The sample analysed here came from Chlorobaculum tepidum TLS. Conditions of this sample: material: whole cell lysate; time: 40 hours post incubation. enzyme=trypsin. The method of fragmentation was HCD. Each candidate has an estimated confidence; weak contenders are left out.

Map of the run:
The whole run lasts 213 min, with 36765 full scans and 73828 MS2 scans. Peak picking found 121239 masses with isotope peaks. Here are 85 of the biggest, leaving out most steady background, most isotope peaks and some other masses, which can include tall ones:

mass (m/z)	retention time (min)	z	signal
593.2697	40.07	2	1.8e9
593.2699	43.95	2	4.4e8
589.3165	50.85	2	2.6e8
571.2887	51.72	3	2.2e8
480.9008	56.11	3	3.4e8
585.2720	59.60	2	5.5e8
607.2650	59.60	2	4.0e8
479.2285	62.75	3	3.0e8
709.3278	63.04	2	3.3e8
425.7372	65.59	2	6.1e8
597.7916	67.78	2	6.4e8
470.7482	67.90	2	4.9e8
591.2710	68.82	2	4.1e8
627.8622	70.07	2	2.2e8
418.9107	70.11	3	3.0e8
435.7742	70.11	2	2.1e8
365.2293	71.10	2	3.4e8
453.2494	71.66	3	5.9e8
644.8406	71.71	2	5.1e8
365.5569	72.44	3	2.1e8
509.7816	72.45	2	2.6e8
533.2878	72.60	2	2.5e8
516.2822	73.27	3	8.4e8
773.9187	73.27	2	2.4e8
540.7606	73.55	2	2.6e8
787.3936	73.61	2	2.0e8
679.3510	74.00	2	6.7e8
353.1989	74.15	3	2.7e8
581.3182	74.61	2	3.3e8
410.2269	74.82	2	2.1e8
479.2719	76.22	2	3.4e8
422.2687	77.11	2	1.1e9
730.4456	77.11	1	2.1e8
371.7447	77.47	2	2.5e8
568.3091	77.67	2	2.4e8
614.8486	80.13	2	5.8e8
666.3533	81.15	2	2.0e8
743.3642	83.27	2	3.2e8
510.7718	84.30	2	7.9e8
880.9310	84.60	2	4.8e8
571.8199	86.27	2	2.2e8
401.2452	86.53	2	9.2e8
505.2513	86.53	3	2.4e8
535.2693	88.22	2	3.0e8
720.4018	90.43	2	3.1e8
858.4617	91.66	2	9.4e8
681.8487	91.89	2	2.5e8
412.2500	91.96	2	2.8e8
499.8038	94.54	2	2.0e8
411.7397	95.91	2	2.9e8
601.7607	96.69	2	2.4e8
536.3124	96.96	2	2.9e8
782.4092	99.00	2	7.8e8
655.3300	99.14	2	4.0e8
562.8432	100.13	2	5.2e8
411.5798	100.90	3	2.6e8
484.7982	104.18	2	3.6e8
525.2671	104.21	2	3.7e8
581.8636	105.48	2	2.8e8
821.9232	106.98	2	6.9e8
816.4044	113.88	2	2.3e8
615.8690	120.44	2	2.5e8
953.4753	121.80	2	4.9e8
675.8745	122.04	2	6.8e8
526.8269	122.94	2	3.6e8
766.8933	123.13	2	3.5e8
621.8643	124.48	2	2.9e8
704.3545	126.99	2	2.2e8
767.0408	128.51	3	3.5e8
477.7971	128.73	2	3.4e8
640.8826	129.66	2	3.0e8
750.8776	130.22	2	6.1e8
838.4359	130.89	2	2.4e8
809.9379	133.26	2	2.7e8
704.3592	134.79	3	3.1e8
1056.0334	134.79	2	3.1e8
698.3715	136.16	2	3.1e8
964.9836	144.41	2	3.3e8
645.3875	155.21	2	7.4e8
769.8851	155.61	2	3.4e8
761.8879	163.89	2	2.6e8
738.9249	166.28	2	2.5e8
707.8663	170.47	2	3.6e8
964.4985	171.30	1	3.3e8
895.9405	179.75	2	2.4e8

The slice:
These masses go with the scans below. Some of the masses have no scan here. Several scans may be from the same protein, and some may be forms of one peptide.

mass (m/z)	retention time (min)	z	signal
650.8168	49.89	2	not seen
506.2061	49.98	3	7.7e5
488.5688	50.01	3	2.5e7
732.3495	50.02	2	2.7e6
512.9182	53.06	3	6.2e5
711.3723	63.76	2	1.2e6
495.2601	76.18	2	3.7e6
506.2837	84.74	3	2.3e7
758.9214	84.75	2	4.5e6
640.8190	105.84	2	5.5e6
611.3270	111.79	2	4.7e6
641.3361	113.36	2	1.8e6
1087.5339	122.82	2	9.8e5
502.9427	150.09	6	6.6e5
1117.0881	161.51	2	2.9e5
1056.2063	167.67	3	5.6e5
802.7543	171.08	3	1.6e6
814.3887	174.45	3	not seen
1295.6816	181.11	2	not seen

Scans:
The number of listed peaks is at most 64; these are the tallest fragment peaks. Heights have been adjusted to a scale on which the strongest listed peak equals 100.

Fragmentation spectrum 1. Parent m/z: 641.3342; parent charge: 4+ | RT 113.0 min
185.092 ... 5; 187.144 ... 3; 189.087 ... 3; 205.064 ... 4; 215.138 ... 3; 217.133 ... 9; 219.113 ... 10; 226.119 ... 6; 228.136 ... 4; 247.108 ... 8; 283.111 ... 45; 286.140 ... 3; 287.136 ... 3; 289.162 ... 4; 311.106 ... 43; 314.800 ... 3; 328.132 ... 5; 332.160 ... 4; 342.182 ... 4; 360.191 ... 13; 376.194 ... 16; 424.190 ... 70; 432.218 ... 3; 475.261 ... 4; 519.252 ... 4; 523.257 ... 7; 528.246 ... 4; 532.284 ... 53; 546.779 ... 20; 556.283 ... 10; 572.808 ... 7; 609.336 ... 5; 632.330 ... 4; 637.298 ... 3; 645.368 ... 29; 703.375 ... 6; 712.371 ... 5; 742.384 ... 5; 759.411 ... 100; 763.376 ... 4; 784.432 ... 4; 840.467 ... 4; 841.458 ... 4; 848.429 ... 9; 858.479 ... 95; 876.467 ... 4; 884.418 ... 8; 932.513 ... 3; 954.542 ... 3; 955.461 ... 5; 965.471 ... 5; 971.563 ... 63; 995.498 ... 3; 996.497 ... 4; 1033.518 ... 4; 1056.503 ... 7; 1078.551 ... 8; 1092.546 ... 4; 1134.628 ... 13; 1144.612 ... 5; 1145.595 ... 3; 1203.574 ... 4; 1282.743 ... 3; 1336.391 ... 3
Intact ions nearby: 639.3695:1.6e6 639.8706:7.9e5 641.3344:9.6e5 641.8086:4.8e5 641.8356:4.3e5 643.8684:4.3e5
Peptide matches: {"QPLPKAGWEFKSTPFGM(ox)LVQER": 0.60}
Peak annotations: 226.12 b2 | 287.14 y2-NH3 | 432.22 y3 | 546.78 y9++ | 784.43 y7-CH4SO | 848.43 y7 | 955.46 y16-H2O++ | 995.50 y8 | 996.50 y8 13C | 1092.55 y9
Probably co-isolated: M(ox)YLVNLGVSGGR [z=2] - 289.16 y3 | 311.11 b2 | 376.19 y4 | 424.19 b3 | 475.26 y5 | 523.26 b4 | 532.28 y6 | 637.30 b5 | 645.37 y7 | 759.41 y8 | 858.48 y9 | 971.56 y10 | 1134.63 y11

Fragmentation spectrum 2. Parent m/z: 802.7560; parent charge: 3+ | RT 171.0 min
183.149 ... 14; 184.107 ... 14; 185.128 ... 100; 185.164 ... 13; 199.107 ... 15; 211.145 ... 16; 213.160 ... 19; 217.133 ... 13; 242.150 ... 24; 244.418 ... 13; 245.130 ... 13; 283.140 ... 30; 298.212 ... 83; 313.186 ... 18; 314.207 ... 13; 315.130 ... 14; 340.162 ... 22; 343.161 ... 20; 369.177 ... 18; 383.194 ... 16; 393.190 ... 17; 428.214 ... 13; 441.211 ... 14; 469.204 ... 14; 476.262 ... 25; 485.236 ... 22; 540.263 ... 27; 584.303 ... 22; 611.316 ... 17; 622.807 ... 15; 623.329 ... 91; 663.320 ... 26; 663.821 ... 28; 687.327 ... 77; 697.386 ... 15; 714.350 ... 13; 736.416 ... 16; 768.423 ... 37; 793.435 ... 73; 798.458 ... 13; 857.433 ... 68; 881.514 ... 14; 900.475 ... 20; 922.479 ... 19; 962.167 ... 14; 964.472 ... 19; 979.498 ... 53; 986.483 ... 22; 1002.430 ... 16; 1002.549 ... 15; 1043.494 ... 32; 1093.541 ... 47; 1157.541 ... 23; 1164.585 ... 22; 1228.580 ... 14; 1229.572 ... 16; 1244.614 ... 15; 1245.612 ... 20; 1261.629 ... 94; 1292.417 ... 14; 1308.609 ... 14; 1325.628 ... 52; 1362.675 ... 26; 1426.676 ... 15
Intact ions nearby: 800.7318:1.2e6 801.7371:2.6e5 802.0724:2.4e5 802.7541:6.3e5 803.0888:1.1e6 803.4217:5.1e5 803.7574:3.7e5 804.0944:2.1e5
Peptide matches: {"AILVGDAAGLVTPANGEGIFFAM(ox)R": 0.99}
Peak annotations: 185.13 b2 | 242.15 int(AGL) | 283.14 int(PAN) | 298.21 b3 | 313.19 int(AAGL) | 314.21 int(LVT) | 315.13 int(GDAA) | 340.16 int(PANG) | 343.16 int(VGDA) | 393.19 y3 | 469.20 int(PANGE) | 476.26 y4-CH4SO | 540.26 y4 | 623.33 y5-CH4SO | 663.32 y12++ | 663.82 y12++ 13C | 687.33 y5 | 736.42 y6-CH4SO | 768.42 b9 | 793.44 y7-CH4SO | 857.43 y7 | 881.51 b10 | 922.48 y8-CH4SO | 979.50 y9-CH4SO | 986.48 y8 | 1043.49 y9 | 1093.54 y10-CH4SO | 1157.54 y10 | 1164.59 y11-CH4SO | 1228.58 y11 | 1261.63 y12-CH4SO | 1308.61 y12-NH3 | 1325.63 y12 | 1362.68 y13-CH4SO | 1426.68 y13

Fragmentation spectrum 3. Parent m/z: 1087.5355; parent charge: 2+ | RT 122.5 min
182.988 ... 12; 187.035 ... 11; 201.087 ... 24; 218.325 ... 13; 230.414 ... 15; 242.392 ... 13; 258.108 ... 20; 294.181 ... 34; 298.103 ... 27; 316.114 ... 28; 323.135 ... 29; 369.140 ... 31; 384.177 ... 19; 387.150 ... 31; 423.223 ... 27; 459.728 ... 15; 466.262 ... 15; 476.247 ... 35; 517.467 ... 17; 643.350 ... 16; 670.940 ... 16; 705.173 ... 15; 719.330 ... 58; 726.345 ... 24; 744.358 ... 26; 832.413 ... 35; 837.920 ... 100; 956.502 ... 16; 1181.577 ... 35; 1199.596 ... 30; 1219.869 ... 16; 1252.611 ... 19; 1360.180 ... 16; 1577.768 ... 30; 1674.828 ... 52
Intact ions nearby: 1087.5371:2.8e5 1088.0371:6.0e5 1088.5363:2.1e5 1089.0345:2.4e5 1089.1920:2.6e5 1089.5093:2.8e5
Peptide matches: {"EGEALPPVEASYVIGADGANSK": 0.90}
Peak annotations: 201.09 int(EA) | 258.11 int(GEA) | 294.18 int(PPV) | 298.10 b3-H2O | 316.11 b3 | 369.14 b4-H2O | 387.15 b4 | 423.22 int(PPVE) | 476.25 y5 | 719.33 y8 | 832.41 y9 | 837.92 y17++ | 1181.58 y12 | 1252.61 y13 | 1577.77 y16 | 1674.83 y17

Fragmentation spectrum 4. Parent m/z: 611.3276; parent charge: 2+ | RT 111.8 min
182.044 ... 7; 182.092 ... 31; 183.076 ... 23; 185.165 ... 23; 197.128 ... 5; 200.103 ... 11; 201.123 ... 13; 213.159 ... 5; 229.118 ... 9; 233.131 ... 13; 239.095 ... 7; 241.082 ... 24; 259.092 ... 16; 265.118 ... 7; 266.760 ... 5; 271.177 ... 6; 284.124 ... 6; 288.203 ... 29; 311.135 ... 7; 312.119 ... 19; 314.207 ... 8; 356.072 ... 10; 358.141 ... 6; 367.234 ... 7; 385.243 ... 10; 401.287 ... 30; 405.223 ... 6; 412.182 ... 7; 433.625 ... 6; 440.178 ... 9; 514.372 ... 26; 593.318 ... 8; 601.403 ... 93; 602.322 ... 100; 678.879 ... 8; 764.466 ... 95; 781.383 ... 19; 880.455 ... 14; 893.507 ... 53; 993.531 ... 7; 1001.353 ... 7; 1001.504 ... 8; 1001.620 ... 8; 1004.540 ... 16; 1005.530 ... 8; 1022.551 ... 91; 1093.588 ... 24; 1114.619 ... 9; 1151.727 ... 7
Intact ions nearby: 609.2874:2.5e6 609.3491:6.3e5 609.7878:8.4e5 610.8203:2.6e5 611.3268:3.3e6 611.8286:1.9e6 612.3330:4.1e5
Peptide matches: {"QAEEYSLLLR": 0.99}
Peak annotations: 182.09 b2-H2O | 183.08 b2-NH3 | 200.10 b2 | 201.12 int(SL) | 241.08 int(EE-H2O) | 259.09 int(EE) | 271.18 y2-NH3 | 288.20 y2 | 311.14 b3-H2O | 312.12 b3-NH3 | 314.21 int(SLL) | 401.29 y3 | 440.18 b4-H2O | 514.37 y4 | 601.40 y5 | 602.32 precursor-H2O++ | 764.47 y6 | 893.51 y7 | 1004.54 y8-H2O | 1005.53 y8-NH3 | 1022.55 y8 | 1093.59 y9

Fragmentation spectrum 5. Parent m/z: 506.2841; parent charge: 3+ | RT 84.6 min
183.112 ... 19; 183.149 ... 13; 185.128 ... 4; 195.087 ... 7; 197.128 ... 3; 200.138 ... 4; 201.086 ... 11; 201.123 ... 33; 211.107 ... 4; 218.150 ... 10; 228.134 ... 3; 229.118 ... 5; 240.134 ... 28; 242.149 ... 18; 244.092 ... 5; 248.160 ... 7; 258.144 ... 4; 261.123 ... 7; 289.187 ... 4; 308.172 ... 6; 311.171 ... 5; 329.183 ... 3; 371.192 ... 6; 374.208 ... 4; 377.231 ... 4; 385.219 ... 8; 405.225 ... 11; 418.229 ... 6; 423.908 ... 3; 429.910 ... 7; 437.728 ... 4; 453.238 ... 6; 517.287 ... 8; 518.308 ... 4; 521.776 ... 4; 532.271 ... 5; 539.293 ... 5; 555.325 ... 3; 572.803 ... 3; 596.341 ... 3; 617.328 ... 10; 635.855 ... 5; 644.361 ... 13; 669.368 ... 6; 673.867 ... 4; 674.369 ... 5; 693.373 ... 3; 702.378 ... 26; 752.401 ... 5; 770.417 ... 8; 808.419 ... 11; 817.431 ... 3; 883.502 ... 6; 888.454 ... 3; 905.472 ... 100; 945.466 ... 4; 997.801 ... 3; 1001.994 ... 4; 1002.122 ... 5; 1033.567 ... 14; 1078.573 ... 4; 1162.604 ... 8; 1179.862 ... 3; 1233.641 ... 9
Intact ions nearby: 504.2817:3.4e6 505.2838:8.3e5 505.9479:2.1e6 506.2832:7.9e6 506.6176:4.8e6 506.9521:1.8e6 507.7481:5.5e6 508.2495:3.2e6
Peptide matches: {"IGIAEKPYLNEAAK": 0.99}
Peak annotations: 185.13 int(IA) | 200.14 y2-H2O | 201.09 int(AE) | 201.12 y2-NH3 | 218.15 y2 | 228.13 int(LN) | 240.13 int(EK-H2O) | 242.15 int(GIA) | 244.09 int(NE) | 258.14 int(EK) | 261.12 int(PY) | 289.19 y3 | 311.17 int(AEK-H2O) | 329.18 int(AEK) | 371.19 int(GIAE) | 374.21 int(PYL) | 418.23 y4 | 453.24 y8++ | 517.29 y9++ | 532.27 y5 | 572.80 y10-H2O++ | 617.33 y11++ | 673.87 y12++ | 674.37 y12++ 13C | 693.37 y13-H2O++ | 702.38 y13++ | 808.42 y7 | 888.45 y8-NH3 | 905.47 y8 | 1033.57 y9 | 1162.60 y10 | 1233.64 y11
Probably co-isolated: EVPIGHITNGIHTK [z=3] - 229.12 b2 | 248.16 y2 | 385.22 y3 | 555.33 y5 | 669.37 y6 | 770.42 y7 | 883.50 y8

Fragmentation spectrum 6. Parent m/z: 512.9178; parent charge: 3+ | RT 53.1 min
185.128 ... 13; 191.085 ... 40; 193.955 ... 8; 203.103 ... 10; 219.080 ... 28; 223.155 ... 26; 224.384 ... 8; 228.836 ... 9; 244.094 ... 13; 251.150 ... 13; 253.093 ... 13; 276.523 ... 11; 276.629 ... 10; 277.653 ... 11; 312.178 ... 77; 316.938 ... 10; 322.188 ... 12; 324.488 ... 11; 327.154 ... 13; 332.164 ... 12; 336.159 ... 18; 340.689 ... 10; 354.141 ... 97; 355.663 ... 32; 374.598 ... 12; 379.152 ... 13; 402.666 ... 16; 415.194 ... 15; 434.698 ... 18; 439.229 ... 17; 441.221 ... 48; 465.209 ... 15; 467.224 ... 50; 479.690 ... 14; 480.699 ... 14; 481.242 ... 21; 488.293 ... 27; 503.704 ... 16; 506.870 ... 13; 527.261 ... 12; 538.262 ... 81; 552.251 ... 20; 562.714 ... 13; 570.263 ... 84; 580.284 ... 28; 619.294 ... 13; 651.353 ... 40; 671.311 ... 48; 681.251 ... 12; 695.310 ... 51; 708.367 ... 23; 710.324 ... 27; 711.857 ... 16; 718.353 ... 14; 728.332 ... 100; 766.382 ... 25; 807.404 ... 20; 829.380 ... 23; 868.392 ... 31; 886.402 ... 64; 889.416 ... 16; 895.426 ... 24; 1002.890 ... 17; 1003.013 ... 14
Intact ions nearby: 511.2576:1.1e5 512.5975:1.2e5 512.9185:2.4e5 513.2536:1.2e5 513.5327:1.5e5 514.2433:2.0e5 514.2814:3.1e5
Peptide matches: {"TDHIAIGTGTEEHR": 0.99}
Peak annotations: 185.13 int(IA) | 223.16 int(HI-CO) | 251.15 int(HI) | 253.09 int(DH) | 276.63 y4-H2O++ | 312.18 y2 | 322.19 int(HIA) | 327.15 y5-H2O++ | 336.16 y5++ | 354.14 b3 | 355.66 y6-H2O++ | 415.19 y7++ | 434.70 y8-H2O++ | 439.23 a4 | 441.22 y3 | 467.22 b4 | 538.26 b5 | 552.25 y4-H2O | 570.26 y4 | 671.31 y5 | 708.37 b7 | 710.32 y6-H2O | 718.35 y13++ | 728.33 y6 | 829.38 y7 | 868.39 y8-H2O | 886.40 y8
Probably co-isolated: IGKDQVEDYANRK [z=3] - 488.29 y4 | 651.35 y5 | 766.38 y6 | 895.43 y7

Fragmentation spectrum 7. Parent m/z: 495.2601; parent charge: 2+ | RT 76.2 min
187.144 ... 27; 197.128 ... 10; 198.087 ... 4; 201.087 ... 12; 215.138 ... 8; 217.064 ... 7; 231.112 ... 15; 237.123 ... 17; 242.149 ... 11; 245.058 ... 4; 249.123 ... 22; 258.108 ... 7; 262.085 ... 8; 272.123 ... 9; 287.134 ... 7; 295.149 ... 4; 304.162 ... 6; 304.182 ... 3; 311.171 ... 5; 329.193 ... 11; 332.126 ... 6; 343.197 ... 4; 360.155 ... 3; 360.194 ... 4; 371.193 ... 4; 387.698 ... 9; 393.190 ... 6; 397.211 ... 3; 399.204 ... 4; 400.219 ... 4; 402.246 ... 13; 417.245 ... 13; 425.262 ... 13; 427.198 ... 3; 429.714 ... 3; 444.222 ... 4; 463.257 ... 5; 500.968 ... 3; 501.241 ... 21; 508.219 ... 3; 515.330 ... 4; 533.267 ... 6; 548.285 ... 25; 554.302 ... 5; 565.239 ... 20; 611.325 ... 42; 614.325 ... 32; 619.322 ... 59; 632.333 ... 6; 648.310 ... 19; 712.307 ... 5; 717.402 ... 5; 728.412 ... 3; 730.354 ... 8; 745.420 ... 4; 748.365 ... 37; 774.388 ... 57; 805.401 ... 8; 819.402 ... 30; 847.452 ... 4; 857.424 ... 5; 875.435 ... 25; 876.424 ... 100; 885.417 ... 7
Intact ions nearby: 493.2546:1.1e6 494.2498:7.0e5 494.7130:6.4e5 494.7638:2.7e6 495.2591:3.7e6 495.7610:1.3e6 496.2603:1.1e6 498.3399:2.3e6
Peptide matches: {"LGAEAMIER": 0.99}
Peak annotations: 242.15 b3 | 258.11 int(GAE) | 272.12 int(AEA) | 287.13 y2-NH3 | 304.16 y2 | 332.13 int(EAM) | 343.20 a4 | 371.19 b4 | 400.22 y3-NH3 | 417.25 y3 | 429.71 y8-H2O++ | 548.29 y4 | 619.32 y5 | 730.35 y6-H2O | 748.37 y6 | 819.40 y7 | 876.42 y8
Probably co-isolated: EFFGDAM(ox)R [z=2] - 393.19 y3 | 508.22 y4 | 565.24 y5 | 712.31 y6

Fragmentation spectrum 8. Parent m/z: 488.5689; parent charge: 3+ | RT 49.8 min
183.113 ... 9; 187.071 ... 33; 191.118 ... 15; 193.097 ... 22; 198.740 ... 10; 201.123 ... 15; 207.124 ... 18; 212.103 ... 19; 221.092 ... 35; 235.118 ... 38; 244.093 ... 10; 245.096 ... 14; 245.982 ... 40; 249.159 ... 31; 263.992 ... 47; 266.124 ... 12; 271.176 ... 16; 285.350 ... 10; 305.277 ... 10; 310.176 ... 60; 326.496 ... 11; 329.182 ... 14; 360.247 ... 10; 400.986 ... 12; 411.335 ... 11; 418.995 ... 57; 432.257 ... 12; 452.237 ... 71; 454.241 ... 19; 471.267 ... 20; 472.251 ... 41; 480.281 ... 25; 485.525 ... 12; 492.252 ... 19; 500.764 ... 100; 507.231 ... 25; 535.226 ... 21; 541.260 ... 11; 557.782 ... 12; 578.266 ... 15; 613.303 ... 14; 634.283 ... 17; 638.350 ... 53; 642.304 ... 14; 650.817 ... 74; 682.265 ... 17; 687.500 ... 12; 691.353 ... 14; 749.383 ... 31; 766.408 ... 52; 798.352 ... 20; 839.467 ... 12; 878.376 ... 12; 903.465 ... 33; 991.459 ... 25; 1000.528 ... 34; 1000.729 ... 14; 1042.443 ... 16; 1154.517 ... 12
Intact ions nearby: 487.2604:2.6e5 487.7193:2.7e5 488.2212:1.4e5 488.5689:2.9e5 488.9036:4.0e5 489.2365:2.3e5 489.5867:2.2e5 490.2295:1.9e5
Peptide matches: {"YGENPHQSAGLYK": 0.99}
Peak annotations: 187.07 int(GE) | 193.10 a2 | 207.12 int(PH-CO) | 212.10 int(NP) | 221.09 b2 | 235.12 int(PH) | 244.09 int(EN) | 266.12 int(HQ) | 310.18 y2 | 329.18 int(SAGL) | 452.24 y8++ | 480.28 y4 | 492.25 y9-NH3++ | 500.76 y9++ | 557.78 y10++ | 578.27 int(PHQSAG) | 613.30 y11-H2O++ | 638.35 y6 | 642.30 y12-NH3++ | 650.82 y12++ | 749.38 y7-NH3 | 766.41 y7 | 903.47 y8 | 1000.53 y9 | 1154.52 b11

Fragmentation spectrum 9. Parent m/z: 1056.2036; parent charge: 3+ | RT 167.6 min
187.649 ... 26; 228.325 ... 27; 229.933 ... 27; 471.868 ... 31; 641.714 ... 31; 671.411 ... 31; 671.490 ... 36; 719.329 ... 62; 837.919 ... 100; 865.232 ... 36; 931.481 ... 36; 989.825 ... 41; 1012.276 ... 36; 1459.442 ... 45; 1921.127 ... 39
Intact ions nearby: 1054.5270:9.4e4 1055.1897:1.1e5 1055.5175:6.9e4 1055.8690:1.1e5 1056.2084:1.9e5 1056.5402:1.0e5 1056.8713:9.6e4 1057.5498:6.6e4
Peptide matches: {"FTLQLFN(deam)KEGEALPPVEASYVIGADGANSK": 0.45, "FTLQ(deam)LFNKEGEALPPVEASYVIGADGANSK": 0.10, "FTLQLFNKEGEALPPVEASYVIGADGANSK with an M+1 precursor": 0.05}
The 1 Da shift has two readings: isotope or deamidation.
Peak annotations for the first candidate: 719.33 y8 | 837.92 y17++ | 931.48 y10

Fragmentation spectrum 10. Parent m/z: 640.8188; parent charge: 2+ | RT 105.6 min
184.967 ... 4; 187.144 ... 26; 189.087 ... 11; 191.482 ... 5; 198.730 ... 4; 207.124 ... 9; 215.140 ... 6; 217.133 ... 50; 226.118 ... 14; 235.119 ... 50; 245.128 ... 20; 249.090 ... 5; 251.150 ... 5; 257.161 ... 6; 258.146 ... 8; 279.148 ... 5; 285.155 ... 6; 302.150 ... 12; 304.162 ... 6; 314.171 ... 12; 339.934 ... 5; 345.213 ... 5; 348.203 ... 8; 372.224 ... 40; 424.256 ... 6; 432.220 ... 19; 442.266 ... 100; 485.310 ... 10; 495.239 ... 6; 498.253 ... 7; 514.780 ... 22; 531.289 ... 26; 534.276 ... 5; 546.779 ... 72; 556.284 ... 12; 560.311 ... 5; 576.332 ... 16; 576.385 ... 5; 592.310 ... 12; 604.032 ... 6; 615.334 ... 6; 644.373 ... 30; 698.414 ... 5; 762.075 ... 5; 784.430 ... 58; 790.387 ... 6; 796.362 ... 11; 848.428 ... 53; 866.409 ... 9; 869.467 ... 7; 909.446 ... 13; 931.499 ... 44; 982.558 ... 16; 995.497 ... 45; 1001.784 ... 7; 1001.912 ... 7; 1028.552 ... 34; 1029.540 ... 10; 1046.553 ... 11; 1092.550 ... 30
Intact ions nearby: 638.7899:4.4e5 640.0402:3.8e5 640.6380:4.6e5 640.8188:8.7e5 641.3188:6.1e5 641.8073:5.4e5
Peptide matches: {"STPFGM(ox)LVQER": 0.99}
Peak annotations: 189.09 b2 | 258.15 a3 | 302.15 int(PFG) | 304.16 y2 | 432.22 y3 | 498.25 y8++ | 514.78 y9-CH4SO++ | 531.29 y4 | 546.78 y9++ | 644.37 y5 | 784.43 y7-CH4SO | 848.43 y7 | 931.50 y8-CH4SO | 995.50 y8 | 1028.55 y9-CH4SO | 1092.55 y9

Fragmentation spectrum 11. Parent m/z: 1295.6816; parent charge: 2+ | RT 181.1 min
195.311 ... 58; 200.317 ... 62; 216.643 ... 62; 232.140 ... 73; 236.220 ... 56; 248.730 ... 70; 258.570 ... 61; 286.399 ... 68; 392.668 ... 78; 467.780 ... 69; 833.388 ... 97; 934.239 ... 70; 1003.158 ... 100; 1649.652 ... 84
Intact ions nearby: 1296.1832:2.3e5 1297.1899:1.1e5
Peptide matches: {"LLQGAGIVAQSISTITGFPEIM(ox)DGR": 0.60}
Peak annotations: 232.14 y2 | 833.39 y7

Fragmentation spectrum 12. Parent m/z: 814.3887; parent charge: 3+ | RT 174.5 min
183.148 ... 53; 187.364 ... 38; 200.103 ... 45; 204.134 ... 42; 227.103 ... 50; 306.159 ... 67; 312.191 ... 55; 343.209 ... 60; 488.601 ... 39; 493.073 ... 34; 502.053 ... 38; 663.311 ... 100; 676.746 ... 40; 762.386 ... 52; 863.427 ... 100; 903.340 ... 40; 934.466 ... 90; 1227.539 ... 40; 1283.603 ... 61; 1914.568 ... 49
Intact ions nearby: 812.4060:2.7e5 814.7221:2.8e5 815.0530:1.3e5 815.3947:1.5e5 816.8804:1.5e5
Peptide matches: {"NNESVTVVTDVADYATVLDEMR": 0.90}
Peak annotations: 306.16 y2 | 663.31 y5 | 762.39 y6 | 863.43 y7 | 934.47 y8 | 1283.60 y11

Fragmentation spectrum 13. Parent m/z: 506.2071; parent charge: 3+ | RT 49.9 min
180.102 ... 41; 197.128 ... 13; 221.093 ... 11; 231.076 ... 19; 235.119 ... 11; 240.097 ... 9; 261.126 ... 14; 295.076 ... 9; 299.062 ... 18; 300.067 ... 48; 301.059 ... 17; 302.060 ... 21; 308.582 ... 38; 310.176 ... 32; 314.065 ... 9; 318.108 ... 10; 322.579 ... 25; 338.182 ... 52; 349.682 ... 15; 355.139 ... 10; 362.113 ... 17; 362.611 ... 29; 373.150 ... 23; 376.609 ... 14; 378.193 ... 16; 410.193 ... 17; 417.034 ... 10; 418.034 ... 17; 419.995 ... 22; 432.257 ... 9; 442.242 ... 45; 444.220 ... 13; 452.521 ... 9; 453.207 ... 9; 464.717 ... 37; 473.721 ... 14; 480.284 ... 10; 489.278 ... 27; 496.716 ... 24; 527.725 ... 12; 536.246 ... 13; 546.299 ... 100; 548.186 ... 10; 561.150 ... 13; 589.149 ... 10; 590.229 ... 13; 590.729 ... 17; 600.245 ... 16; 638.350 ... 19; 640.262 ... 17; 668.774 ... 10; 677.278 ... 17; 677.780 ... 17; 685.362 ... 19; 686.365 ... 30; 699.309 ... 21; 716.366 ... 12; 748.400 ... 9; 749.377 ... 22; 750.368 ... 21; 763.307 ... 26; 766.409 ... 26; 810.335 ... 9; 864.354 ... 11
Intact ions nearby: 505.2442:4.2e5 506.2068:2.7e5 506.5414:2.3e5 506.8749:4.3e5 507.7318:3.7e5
Peptide matches: {"YGENPHQSAGLYK with an iron(III) ion in place of three protons (+52.911 Da); the site is not settled": 0.40}
Peak annotations: 221.09 b2 | 310.18 y2 | 480.28 y4 | 638.35 y6 | 677.28 y12++ | 677.78 y12++ 13C | 748.40 y7-H2O | 749.38 y7-NH3 | 766.41 y7

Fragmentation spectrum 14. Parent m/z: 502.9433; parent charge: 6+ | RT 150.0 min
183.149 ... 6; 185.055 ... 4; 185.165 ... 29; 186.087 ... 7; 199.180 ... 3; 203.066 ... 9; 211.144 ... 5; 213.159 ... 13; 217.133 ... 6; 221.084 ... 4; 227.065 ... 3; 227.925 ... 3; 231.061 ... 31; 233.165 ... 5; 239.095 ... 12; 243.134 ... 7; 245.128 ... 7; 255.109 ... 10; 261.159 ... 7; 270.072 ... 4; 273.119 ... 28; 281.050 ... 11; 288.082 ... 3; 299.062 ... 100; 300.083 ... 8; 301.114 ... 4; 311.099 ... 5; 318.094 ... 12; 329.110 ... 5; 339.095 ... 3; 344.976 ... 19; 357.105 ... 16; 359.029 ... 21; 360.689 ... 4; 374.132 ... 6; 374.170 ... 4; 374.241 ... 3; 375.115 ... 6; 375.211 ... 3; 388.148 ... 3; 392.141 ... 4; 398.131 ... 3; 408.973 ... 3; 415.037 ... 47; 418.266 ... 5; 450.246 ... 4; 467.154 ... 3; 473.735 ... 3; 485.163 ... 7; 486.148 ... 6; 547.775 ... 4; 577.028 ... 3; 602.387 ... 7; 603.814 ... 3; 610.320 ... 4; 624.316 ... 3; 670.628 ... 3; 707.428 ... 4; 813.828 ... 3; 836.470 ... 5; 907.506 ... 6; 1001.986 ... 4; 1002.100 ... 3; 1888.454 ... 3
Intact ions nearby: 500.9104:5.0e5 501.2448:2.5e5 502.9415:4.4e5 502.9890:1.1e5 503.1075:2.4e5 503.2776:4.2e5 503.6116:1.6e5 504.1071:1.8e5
Peptide matches: no peptide assigned

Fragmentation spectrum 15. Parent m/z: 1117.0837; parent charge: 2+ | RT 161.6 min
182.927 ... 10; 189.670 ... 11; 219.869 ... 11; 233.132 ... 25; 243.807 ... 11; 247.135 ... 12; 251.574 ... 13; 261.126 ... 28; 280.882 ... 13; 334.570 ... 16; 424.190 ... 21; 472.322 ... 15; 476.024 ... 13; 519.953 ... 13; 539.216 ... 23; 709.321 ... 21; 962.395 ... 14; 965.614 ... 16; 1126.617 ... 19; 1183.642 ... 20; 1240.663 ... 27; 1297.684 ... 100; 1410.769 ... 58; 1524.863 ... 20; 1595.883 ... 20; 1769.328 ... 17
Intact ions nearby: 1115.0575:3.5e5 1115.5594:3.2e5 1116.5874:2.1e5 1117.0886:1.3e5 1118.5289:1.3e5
Peptide matches: {"M(ox)LYDVAIIGGGPSGAAAAEILAR with an M+1 precursor": 0.90}
Peak annotations: 233.13 a2 | 261.13 b2 | 424.19 b3 | 472.32 y4 | 539.22 b4 | 709.32 b6 | 1126.62 y12 | 1183.64 y13 | 1240.66 y14 | 1297.68 y15 | 1410.77 y16

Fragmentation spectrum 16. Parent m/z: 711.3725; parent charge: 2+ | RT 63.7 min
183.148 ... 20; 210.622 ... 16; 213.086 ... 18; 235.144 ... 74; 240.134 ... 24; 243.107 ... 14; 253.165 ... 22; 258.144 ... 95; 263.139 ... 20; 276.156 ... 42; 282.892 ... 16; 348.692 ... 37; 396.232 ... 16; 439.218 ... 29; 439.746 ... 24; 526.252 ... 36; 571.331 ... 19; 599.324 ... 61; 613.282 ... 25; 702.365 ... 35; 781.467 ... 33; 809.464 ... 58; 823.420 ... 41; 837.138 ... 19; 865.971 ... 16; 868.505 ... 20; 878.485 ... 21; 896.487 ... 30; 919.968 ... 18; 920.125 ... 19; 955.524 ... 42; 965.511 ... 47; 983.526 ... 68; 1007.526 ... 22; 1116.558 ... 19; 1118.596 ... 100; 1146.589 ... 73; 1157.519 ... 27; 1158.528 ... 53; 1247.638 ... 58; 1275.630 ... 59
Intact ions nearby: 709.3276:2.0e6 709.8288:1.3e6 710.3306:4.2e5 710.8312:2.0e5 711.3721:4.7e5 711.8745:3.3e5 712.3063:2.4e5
Peptide matches: {"IRNNTPLSSYEK": 0.99}
Peak annotations: 253.17 b2-NH3 | 258.14 y2-H2O | 276.16 y2 | 348.69 b6++ | 396.23 b7-H2O++ | 439.22 y3 | 439.75 b8-H2O++ | 526.25 y4 | 571.33 a5 | 599.32 b5 | 613.28 y5 | 702.37 precursor-H2O++ | 781.47 a7 | 809.46 b7 | 823.42 y7 | 868.51 a8 | 878.49 b8-H2O | 896.49 b8 | 965.51 b9-H2O | 983.53 b9 | 1118.60 a10 | 1146.59 b10 | 1247.64 a11 | 1275.63 b11

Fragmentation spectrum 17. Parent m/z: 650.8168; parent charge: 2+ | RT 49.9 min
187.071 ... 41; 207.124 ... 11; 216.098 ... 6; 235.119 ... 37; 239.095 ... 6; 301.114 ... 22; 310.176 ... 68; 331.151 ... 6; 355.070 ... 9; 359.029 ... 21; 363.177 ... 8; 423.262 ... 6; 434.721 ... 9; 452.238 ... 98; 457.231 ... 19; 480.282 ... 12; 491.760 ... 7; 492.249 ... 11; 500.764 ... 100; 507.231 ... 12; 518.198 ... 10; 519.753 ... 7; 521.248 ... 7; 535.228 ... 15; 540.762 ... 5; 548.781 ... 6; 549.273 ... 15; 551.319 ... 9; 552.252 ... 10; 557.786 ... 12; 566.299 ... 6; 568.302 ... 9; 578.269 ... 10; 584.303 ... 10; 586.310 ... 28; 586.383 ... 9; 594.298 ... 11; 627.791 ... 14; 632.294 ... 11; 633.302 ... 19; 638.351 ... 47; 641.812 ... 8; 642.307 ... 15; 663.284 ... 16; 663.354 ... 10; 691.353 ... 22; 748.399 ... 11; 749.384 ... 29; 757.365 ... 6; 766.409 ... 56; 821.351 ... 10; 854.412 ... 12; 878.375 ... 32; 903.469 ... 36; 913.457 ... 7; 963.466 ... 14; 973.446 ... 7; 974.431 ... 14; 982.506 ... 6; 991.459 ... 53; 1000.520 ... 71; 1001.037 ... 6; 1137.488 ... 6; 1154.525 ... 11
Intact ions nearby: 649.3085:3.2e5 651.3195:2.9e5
Compared with scan 8, this peptide measures about 163.07 Da lighter. Shared peaks include that scan's y4, y6, y7, y8, y8++, y9, y9++ and y10++. Shifted by that mass: scan 8's b11 to 991.46 (b10 here).
Peptide matches: {"GENPHQSAGLYK": 0.99}
Peak annotations: 187.07 b2 | 207.12 int(PH-CO) | 216.10 int(QS) | 235.12 int(PH) | 301.11 b3 | 310.18 y2 | 363.18 int(PHQ) | 423.26 y3 | 452.24 y8++ | 480.28 y4 | 491.76 y9-H2O++ | 492.25 y9-NH3++ | 500.76 y9++ | 507.23 a5 | 518.20 b5-NH3 | 521.25 int(PHQSA) | 535.23 b5 | 548.78 y10-H2O++ | 549.27 y10-NH3++ | 551.32 y5 | 557.79 y10++ | 578.27 int(PHQSAG) | 638.35 y6 | 641.81 precursor-H2O++ | 642.31 precursor-NH3++ | 663.28 b6 | 748.40 y7-H2O | 749.38 y7-NH3 | 766.41 y7 | 821.35 b8 | 878.38 b9 | 903.47 y8 | 963.47 a10 | 973.45 b10-H2O | 974.43 b10-NH3 | 982.51 y9-H2O | 991.46 b10 | 1000.52 y9 | 1137.49 b11-NH3 | 1154.53 b11

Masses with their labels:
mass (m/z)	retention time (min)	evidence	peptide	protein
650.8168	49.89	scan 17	GENPHQSAGLYK	purH
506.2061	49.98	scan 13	YGENPHQSAGLYK plus an iron(III) ion in place of three protons (+52.911 Da), site not determined (only a guess)	purH, if the peptide is right
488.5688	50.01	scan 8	YGENPHQSAGLYK	purH
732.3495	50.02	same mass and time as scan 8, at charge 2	YGENPHQSAGLYK	purH
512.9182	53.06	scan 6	TDHIAIGTGTEEHR	bchP
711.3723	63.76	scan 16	IRNNTPLSSYEK	bchP
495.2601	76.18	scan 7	LGAEAMIER	bchP
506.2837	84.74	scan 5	IGIAEKPYLNEAAK	bchP
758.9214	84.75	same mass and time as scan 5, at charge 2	IGIAEKPYLNEAAK	bchP
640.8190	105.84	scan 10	STPFGM(ox)LVQER	purH
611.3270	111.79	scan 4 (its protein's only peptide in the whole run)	QAEEYSLLLR	Protoporphyrinogen IX oxidase (Q8KCB9) (rests on one peptide)
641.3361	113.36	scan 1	QPLPKAGWEFKSTPFGM(ox)LVQER (uncertain)	purH, if the peptide is right
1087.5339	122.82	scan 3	EGEALPPVEASYVIGADGANSK	bchP
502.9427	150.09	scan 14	not assigned	-
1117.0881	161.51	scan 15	M(ox)LYDVAIIGGGPSGAAAAEILAR with an M+1 precursor	bchP
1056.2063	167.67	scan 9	FTLQLFN(deam)KEGEALPPVEASYVIGADGANSK (only a guess)	bchP, if the peptide is right
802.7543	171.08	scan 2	AILVGDAAGLVTPANGEGIFFAM(ox)R	bchP
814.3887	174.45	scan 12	NNESVTVVTDVADYATVLDEMR	purH
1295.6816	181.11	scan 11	LLQGAGIVAQSISTITGFPEIM(ox)DGR (uncertain)	purH, if the peptide is right

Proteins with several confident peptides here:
- Scans 2, 3, 5, 6, 7, 15 and 16: 7 peptides of Geranylgeranyl diphosphate reductase (bchP, Q8KAB0). These scans cover residues 1-23, 132-153, 207-220, 234-247, 261-284 and 288-308 of its 383 residues. Scan 9 may belong here too.
- Scans 8, 10, 12 and 17: 4 peptides of Bifunctional purine biosynthesis protein PurH (purH, Q8KFK6). These scans cover residues 141-162, 220-232 and 375-385 of its 523 residues. Scans 1, 11 and 13 may belong here too.